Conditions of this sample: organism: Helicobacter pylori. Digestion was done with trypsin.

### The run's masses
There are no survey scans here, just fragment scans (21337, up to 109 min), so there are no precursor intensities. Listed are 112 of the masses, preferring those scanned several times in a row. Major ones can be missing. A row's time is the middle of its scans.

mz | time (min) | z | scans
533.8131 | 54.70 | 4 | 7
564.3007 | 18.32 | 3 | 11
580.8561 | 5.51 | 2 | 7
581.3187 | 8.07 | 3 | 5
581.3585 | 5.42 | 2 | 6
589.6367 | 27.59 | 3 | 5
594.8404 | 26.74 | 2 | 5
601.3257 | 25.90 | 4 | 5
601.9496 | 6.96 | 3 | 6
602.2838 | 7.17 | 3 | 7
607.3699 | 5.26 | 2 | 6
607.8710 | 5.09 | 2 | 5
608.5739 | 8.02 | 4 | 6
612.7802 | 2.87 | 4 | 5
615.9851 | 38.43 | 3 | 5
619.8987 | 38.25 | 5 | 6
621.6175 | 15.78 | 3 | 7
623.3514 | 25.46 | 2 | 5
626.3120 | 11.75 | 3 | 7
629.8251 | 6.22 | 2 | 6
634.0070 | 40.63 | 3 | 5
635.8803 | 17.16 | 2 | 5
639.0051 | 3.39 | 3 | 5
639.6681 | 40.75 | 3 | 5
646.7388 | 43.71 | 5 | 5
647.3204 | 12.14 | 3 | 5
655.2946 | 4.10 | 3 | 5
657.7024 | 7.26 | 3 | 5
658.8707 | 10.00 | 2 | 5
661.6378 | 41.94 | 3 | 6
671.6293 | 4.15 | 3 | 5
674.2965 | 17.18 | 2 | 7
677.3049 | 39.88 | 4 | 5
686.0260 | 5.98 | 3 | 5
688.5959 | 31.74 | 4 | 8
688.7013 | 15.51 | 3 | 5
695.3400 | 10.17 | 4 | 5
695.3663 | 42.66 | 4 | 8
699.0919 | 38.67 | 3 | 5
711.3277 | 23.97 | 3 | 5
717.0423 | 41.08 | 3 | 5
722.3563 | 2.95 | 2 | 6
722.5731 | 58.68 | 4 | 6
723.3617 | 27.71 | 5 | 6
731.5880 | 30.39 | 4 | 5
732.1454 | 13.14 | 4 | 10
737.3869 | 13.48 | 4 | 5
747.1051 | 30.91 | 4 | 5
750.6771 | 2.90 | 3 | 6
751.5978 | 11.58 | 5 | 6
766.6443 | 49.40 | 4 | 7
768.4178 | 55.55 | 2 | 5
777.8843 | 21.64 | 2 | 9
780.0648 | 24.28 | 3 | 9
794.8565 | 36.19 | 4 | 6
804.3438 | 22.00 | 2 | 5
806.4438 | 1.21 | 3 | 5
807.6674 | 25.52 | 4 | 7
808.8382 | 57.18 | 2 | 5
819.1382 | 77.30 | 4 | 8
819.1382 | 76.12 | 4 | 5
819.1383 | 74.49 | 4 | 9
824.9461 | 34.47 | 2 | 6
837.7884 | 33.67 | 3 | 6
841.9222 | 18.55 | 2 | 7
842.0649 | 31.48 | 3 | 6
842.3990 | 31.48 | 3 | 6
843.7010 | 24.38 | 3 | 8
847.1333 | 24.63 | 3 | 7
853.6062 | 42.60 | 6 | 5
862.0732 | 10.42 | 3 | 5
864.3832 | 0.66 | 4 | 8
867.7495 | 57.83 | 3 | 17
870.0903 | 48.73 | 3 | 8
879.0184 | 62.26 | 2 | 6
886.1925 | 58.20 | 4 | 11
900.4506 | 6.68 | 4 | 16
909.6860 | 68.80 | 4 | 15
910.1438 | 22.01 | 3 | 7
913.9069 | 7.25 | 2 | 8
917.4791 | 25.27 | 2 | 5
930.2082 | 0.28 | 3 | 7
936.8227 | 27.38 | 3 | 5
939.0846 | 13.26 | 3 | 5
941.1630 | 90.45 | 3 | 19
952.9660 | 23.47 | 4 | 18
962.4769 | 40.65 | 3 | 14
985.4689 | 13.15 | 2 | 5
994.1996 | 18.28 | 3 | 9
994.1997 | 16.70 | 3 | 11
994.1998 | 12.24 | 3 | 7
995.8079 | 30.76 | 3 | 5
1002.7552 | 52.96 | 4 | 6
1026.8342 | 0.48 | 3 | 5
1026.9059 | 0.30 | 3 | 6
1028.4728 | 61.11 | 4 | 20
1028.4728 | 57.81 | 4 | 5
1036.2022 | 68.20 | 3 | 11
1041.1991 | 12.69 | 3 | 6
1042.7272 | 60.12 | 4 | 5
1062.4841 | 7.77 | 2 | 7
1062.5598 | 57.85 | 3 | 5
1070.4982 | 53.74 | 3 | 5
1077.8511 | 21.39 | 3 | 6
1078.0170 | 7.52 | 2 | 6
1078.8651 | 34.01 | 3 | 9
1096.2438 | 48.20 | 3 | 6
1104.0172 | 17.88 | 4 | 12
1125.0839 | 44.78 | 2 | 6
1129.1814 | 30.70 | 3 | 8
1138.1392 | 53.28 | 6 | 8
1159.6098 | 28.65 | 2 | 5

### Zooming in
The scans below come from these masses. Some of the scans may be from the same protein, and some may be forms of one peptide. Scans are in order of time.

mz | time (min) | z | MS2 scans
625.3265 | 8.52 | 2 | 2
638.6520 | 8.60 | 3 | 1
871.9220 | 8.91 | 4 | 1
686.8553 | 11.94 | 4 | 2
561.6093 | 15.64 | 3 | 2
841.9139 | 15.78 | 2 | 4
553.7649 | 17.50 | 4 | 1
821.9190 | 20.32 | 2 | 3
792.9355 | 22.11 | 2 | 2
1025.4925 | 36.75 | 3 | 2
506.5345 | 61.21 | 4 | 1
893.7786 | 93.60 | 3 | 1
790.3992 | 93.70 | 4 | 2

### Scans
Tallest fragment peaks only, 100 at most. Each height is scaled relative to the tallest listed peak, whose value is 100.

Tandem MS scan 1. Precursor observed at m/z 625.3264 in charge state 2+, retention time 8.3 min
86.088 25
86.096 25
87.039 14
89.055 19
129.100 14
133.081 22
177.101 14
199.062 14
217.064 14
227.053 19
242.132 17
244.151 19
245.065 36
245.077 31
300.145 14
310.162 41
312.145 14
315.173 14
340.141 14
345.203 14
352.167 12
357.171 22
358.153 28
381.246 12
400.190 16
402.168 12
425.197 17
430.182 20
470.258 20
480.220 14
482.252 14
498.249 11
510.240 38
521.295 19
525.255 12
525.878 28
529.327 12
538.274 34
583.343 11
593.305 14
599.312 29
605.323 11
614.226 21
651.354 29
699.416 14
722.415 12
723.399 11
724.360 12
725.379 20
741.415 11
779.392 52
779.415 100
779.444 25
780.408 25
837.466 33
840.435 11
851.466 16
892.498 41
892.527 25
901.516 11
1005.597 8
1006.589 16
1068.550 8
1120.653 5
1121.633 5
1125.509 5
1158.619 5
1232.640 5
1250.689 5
Annotated peaks: [(425.197, "y3"), (722.415, "y6"), (779.444, "y7"), (892.527, "y8"), (1005.597, "y9"), (1120.653, "y10"), (245.077, "b2"), (599.312, "b6"), (86.096, "L/I immonium")]
Candidates, best first:
* EDLLGALLDYK (0.90)

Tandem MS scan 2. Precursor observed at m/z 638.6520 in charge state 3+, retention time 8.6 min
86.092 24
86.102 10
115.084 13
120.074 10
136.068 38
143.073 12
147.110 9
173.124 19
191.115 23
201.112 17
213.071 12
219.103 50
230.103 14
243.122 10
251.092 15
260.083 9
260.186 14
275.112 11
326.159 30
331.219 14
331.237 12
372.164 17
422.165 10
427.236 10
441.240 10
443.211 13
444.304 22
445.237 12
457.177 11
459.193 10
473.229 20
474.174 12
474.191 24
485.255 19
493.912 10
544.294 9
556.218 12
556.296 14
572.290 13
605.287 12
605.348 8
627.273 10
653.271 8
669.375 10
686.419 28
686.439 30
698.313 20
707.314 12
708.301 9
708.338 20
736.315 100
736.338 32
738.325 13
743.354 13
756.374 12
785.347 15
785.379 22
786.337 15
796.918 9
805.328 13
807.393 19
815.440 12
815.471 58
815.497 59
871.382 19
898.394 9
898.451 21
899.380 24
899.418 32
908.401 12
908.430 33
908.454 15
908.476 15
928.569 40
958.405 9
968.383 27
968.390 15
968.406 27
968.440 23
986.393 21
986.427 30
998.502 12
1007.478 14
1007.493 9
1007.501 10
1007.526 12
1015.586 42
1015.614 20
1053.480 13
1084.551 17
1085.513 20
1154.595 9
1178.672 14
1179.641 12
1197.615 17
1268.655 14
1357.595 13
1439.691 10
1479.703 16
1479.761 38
Annotated peaks: [(147.110, "y1"), (331.237, "y3"), (686.439, "y6"), (815.497, "y7"), (928.569, "y8"), (1015.614, "y9"), (1178.672, "y10"), (474.191, "b4"), (736.315, "b6"), (899.380, "b7"), (986.427, "b8"), (1357.595, "b11"), (968.406, "b8-H2O")]
Candidates, best first:
* DRSDYVYSIEELIALK (0.99)

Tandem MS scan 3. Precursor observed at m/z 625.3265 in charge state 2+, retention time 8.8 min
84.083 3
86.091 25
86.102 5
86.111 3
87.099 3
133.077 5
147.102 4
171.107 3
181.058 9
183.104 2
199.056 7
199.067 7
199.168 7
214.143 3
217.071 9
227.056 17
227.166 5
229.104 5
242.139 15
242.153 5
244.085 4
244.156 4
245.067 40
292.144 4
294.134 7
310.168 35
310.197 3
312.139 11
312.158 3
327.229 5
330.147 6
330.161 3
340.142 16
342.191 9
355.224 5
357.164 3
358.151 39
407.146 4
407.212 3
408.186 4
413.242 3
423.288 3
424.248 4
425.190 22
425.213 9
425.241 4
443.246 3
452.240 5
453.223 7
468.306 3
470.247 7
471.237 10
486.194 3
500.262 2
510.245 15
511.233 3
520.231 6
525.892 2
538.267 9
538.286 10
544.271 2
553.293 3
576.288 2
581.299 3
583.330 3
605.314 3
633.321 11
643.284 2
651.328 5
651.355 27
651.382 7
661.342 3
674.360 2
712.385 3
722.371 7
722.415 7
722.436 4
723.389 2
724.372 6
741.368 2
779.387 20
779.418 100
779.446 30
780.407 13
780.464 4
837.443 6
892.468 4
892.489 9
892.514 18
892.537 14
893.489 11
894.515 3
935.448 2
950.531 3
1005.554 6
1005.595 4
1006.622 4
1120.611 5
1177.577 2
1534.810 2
Same precursor as scan 1. Shared peaks include scan 1's y6, y8 and y9.
Annotated peaks: [(538.286, "y4"), (651.382, "y5"), (722.415, "y6"), (779.418, "y7"), (892.514, "y8"), (1005.595, "y9"), (1120.611, "y10"), (471.237, "b4"), (712.385, "b7"), (581.299, "b6-H2O"), (330.161, "a3"), (443.246, "a4")]
Candidates, best first:
* EDLLGALLDYK (0.99)

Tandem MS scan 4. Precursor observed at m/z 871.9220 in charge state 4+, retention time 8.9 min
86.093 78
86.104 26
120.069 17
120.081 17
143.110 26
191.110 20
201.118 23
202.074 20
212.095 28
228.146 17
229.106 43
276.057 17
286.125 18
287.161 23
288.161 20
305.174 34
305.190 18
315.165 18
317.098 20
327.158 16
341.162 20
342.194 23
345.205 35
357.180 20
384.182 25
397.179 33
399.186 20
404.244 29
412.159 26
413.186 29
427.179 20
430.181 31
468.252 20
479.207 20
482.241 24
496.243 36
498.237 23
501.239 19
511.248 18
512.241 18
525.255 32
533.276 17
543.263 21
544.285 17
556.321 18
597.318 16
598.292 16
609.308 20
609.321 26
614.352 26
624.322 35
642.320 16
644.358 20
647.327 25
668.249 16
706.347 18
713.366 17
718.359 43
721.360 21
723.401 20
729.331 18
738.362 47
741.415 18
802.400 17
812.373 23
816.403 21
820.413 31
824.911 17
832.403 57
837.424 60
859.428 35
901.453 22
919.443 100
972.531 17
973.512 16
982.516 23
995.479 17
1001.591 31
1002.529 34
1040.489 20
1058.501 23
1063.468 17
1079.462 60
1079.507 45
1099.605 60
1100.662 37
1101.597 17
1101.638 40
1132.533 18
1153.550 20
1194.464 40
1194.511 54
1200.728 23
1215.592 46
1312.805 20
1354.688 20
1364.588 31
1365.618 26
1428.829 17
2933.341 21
Annotated peaks: [(305.174, "y3"), (404.244, "y4"), (647.327, "y6"), (718.359, "y7"), (832.403, "y8"), (1079.462, "y10"), (1364.588, "y13"), (342.194, "b3"), (624.322, "b6"), (738.362, "b7"), (315.165, "y6-H2O(2+)"), (820.413, "b8-NH3"), (201.118, "a2")]
Candidates, best first:
* IDLPNANVLEVKQDIEDTIGIDC(+57.02)SNANEVSAK (0.90)

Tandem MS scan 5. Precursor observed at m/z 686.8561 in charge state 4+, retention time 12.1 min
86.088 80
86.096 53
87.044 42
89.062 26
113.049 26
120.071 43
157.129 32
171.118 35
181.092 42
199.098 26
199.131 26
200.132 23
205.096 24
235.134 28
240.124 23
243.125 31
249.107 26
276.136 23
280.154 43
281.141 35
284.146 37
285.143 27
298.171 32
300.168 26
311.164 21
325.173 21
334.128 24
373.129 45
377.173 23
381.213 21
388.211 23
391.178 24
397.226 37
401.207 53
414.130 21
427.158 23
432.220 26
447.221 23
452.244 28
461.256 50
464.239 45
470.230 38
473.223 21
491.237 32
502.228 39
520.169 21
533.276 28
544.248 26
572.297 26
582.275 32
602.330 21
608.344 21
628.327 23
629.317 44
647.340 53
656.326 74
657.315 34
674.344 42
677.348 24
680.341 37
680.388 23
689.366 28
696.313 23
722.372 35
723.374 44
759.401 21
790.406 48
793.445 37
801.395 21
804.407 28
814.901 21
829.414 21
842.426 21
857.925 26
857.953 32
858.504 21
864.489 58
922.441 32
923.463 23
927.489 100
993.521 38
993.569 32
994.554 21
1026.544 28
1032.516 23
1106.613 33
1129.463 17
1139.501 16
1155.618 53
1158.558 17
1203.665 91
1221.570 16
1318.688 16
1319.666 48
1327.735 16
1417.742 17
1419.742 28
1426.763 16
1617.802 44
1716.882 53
Annotated peaks: [(677.348, "y6"), (927.489, "y8"), (1026.544, "y9"), (1155.618, "y10"), (1318.688, "y11"), (1417.742, "y12"), (857.953, "y15(2+)"), (572.297, "y15(3+)"), (447.221, "b4"), (674.344, "b6"), (1327.735, "b13"), (544.248, "b5-NH3"), (657.315, "b6-NH3"), (86.096, "L/I immonium")]
Candidates, best first:
* EFGLNLIATAPTVVYEVHLTDNSIK (0.90)

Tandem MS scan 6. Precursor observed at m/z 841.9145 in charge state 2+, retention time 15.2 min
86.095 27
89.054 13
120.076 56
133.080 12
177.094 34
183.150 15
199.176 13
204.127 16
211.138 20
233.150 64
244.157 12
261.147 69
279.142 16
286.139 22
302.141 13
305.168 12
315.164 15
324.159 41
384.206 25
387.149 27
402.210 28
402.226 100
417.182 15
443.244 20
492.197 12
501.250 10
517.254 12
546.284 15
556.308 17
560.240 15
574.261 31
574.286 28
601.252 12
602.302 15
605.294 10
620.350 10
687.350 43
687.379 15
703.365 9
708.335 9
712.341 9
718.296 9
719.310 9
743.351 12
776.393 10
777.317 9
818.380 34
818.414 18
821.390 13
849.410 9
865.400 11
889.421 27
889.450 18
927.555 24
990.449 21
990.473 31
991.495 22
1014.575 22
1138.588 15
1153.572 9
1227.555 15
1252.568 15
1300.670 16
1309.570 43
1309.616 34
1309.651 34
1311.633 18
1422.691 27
Annotated peaks: [(517.254, "y5"), (574.286, "y6"), (687.379, "y7"), (818.414, "y8"), (889.450, "y9"), (990.473, "y10"), (1252.568, "y12"), (1309.616, "y13"), (1422.691, "y14"), (546.284, "b5"), (776.393, "b7-H2O"), (86.095, "L/I immonium")]
Candidates, best first:
* FLIGDFTAMIGDPTGK (0.99)

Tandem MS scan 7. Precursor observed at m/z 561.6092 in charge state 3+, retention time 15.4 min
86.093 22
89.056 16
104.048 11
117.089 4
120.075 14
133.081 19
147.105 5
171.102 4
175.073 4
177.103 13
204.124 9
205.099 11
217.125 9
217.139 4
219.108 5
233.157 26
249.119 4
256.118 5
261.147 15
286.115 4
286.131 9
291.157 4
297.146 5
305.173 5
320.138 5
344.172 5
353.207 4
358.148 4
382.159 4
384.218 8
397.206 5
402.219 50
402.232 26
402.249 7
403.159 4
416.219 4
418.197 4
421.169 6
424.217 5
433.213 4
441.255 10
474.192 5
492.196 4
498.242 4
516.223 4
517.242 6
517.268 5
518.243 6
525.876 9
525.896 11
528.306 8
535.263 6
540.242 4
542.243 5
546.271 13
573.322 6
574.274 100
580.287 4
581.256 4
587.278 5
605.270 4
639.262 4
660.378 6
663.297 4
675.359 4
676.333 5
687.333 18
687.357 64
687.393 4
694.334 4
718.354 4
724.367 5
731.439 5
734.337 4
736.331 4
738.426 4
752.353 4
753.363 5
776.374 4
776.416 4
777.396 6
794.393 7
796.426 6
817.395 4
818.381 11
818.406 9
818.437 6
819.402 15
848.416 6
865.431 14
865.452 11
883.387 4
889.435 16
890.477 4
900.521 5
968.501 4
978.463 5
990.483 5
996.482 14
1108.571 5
The same neutral mass as scan 6, in a different charge state and at about the same time. Recurring here: that scan's y6, y8, y9 and y10.
Annotated peaks: [(402.232, "y4"), (517.268, "y5"), (574.274, "y6"), (687.357, "y7"), (818.406, "y8"), (889.435, "y9"), (990.483, "y10"), (794.393, "b7"), (865.452, "b8"), (996.482, "b9"), (384.218, "y4-H2O"), (675.359, "b6-H2O"), (978.463, "b9-H2O"), (421.169, "GDFT internal"), (86.093, "L/I immonium")]
Candidates, best first:
* FLIGDFTAMIGDPTGK (0.90)

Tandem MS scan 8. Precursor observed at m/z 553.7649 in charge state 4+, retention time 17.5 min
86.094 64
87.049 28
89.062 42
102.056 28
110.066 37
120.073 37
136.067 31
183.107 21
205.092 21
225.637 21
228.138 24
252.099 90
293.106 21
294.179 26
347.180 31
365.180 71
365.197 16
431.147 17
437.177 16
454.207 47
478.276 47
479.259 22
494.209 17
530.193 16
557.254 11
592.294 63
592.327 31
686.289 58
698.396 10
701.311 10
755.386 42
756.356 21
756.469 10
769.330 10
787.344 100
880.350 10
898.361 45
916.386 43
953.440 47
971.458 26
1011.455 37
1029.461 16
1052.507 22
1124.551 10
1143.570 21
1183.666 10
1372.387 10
Annotated peaks: [(294.179, "y2"), (454.207, "y3"), (686.289, "y5"), (787.344, "y6"), (916.386, "y7"), (1029.461, "y8"), (365.197, "b3"), (478.276, "b4"), (592.327, "b5"), (755.386, "b6"), (971.458, "b8"), (437.177, "y3-NH3"), (769.330, "y6-H2O"), (1011.455, "y8-H2O"), (1124.551, "y9-H2O"), (347.180, "b3-H2O"), (953.440, "b8-H2O"), (1052.507, "b9-H2O"), (86.094, "L/I immonium"), (102.056, "E immonium")]
Candidates, best first:
* HNLINYESVLLETMTC(+57.02)FK (0.99)

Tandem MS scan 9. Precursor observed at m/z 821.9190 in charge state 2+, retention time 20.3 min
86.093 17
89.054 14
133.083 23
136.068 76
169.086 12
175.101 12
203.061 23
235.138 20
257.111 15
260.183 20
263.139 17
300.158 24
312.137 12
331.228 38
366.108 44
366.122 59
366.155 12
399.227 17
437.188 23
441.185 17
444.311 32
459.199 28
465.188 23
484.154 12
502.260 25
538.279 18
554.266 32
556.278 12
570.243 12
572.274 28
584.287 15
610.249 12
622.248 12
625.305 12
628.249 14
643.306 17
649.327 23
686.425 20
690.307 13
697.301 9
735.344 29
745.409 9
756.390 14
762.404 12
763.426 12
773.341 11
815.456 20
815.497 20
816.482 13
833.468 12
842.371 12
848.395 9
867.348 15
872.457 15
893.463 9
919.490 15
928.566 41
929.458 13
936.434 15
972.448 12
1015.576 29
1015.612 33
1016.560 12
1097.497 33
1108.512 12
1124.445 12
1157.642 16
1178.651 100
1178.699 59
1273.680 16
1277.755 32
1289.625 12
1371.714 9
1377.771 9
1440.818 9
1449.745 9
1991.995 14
Relative to scan 2, this peptide measures about 271.11 Da lighter. Shared peaks include that scan's y3, y7, y8, y9 and y10.
Annotated peaks: [(331.228, "y3"), (444.311, "y4"), (815.497, "y7"), (928.566, "y8"), (1015.612, "y9"), (1178.651, "y10"), (1277.755, "y11"), (1440.818, "y12"), (366.122, "b3"), (465.188, "b4"), (628.249, "b5"), (610.249, "b5-H2O"), (86.093, "L/I immonium")]
Candidates, best first:
* SDYVYSIEELIALK (0.99)

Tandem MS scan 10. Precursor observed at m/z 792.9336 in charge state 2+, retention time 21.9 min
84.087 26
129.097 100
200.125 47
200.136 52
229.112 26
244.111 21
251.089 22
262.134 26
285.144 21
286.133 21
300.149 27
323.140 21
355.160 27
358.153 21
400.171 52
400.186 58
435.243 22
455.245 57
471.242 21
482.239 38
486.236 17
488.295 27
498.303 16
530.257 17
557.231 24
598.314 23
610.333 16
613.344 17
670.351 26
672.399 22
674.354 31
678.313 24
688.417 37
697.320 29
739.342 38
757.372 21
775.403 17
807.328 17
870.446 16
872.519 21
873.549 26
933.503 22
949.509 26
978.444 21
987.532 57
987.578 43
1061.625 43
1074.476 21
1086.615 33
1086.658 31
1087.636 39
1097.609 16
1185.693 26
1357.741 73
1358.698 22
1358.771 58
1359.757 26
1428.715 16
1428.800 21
Annotated peaks: [(688.417, "y6"), (987.578, "y9"), (1086.658, "y10"), (1185.693, "y11"), (1357.741, "y13"), (1428.800, "y14"), (400.186, "b4"), (598.314, "b6"), (200.136, "a2")]
Candidates, best first:
* (+57.02)-VAGDVVDALSIIIDK (0.40)

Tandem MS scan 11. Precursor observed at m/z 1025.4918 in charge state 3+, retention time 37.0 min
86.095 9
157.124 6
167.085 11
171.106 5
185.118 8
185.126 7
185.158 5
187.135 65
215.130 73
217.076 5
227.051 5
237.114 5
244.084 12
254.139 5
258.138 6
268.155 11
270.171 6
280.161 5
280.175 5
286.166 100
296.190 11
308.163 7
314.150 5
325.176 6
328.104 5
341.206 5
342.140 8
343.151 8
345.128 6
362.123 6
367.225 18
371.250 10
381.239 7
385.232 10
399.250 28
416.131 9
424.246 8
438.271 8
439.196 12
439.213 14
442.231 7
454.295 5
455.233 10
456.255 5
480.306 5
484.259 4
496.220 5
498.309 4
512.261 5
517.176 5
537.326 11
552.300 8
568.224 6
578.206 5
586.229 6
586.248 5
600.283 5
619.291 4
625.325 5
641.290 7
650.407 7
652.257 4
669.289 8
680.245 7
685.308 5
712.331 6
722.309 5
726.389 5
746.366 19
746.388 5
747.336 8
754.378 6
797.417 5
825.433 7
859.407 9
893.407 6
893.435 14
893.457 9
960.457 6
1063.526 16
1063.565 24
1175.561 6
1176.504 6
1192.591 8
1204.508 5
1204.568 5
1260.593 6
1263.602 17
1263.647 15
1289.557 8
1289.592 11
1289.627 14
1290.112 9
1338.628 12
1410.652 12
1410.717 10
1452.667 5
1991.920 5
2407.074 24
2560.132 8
Annotated peaks: [(439.213, "y3"), (552.300, "y4"), (746.388, "y5"), (893.457, "y6"), (1063.565, "y8"), (1192.591, "y9"), (1263.647, "y10"), (1410.717, "y11"), (1991.920, "y16"), (2407.074, "y20"), (1260.593, "y21(2+)"), (1338.628, "y23(2+)"), (1175.561, "y9-NH3"), (2560.132, "y22-NH3"), (86.095, "L/I immonium")]
Candidates, best first:
* TIALVGLGDQDTYSETFAEGIFH(+57.02)IYEK (0.40)

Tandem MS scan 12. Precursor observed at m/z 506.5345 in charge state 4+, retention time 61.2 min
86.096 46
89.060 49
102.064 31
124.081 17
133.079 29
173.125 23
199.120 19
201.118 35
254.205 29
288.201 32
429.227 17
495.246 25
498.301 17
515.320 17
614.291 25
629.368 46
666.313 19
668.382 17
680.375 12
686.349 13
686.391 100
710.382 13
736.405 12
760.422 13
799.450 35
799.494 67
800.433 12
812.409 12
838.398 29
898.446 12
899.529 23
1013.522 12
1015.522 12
Annotated peaks: [(288.201, "y2"), (515.320, "y4"), (629.368, "y6"), (686.391, "y7"), (799.494, "y8"), (429.227, "b4"), (498.301, "y4-NH3"), (710.382, "b7-NH3"), (173.125, "a2"), (86.096, "L/I immonium")]
Candidates, best first:
* SLVENAIEVGIVIGGGNIIR (0.90)

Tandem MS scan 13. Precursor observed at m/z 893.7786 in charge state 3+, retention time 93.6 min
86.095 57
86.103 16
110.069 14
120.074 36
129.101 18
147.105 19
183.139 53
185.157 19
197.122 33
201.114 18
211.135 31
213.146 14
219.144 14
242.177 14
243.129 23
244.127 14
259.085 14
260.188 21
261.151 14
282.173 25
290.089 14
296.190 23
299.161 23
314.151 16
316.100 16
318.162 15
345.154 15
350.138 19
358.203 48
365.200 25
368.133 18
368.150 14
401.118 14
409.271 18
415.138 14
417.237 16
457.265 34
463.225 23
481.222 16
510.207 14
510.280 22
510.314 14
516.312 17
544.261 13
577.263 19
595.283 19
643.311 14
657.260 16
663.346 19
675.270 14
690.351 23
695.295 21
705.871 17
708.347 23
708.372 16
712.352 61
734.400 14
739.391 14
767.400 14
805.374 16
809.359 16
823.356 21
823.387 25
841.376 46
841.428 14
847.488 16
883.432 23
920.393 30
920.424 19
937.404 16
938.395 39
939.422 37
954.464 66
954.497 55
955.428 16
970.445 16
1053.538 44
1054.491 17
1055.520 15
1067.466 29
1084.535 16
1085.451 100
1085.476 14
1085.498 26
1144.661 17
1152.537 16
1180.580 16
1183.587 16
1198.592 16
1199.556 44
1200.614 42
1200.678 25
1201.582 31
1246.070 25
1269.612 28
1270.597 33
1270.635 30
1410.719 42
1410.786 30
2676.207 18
Annotated peaks: [(712.352, "y6"), (954.464, "y8"), (1053.538, "y9"), (1200.614, "y10"), (705.871, "y12(2+)"), (368.150, "b3"), (595.283, "b5"), (708.372, "b6"), (823.387, "b7"), (1085.498, "b9"), (1198.592, "b10"), (1269.612, "b11"), (129.101, "y1-H2O"), (1183.587, "y10-NH3"), (463.225, "b4-H2O"), (577.263, "b5-H2O"), (690.351, "b6-H2O"), (805.374, "b7-H2O"), (920.424, "b8-H2O"), (1067.466, "b9-H2O"), (1180.580, "b10-H2O"), (1201.582, "b21-H2O(2+)"), (86.095, "L/I immonium"), (110.069, "H immonium")]
Candidates, best first:
* ETHLNIDDFIAPLFVIESDSYIK (0.99)

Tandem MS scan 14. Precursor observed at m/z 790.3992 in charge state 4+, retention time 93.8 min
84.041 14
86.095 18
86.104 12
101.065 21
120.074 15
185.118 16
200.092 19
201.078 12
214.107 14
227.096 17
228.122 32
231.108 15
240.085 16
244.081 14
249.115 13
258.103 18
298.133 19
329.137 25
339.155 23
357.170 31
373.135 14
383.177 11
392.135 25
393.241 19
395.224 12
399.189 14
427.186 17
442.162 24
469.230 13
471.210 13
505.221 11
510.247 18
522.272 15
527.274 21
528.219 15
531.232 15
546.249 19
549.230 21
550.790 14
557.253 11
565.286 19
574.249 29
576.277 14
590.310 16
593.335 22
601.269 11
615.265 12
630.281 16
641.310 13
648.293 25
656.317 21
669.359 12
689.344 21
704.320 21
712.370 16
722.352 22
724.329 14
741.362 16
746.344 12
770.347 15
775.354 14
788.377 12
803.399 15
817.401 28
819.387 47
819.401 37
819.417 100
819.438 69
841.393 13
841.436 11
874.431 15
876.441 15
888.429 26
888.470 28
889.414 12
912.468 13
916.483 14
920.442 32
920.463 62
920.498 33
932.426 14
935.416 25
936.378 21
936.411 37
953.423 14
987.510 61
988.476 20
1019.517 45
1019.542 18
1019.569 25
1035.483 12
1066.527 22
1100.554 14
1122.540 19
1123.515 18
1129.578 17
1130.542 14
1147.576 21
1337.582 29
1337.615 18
Annotated peaks: [(393.241, "y3"), (593.335, "y5"), (722.352, "y6"), (819.417, "y7"), (920.463, "y8"), (1019.542, "y9"), (1147.576, "y10"), (576.277, "b5"), (689.344, "b6"), (817.401, "b7"), (888.429, "b8"), (987.510, "b9"), (1129.578, "y10-H2O"), (1130.542, "y10-NH3"), (565.286, "y10-H2O(2+)"), (86.095, "L/I immonium")]
Candidates, best first:
* ALFEDIQAVIAEQLNVDAAQVTPEAEFVK (0.90)

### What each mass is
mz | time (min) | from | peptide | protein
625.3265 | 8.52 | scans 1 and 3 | EDLLGALLDYK | 3-deoxy-D-manno-octulosonic acid transferase (A0AB74KLV6)
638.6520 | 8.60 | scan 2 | DRSDYVYSIEELIALK | DUF2156 domain-containing protein (A0AB74KM29)
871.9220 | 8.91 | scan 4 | IDLPNANVLEVKQDIEDTIGIDC(+57.02)SNANEVSAK | a variant or close relative of lepA
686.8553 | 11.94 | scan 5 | EFGLNLIATAPTVVYEVHLTDNSIK | lepA
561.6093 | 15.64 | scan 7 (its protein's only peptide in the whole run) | FLIGDFTAMIGDPTGK | tyrS (rests on one peptide)
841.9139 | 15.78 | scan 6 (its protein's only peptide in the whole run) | FLIGDFTAMIGDPTGK | tyrS (rests on one peptide)
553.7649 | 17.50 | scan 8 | HNLINYESVLLETMTC(+57.02)FK | hemB
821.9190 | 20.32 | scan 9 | SDYVYSIEELIALK | DUF2156 domain-containing protein (A0AB74KM29)
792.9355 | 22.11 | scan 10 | (+57.02)-VAGDVVDALSIIIDK (only a guess) | lepA, if the peptide is right
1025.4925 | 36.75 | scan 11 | TIALVGLGDQDTYSETFAEGIFH(+57.02)IYEK (only a guess) | a variant or close relative of fldA, if the peptide is right
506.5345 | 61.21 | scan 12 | SLVENAIEVGIVIGGGNIIR | a variant or close relative of pyrH
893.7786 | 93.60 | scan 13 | ETHLNIDDFIAPLFVIESDSYIK | a variant or close relative of hemB
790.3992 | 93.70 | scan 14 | ALFEDIQAVIAEQLNVDAAQVTPEAEFVK | acpP

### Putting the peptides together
- Scans 2 and 9: 2 peptides of DUF2156 domain-containing protein (EGM89_03175, A0AB74KM29). These scans cover residues 113-128 of its 290 residues.
- Scans 4 and 5: 2 peptides of Elongation factor 4 (lepA, O25122) or of its close relatives. Scan 10 may belong here too.
- Scans 8 and 13: 2 peptides of Delta-aminolevulinic acid dehydratase (hemB, P56074) or of its close relatives.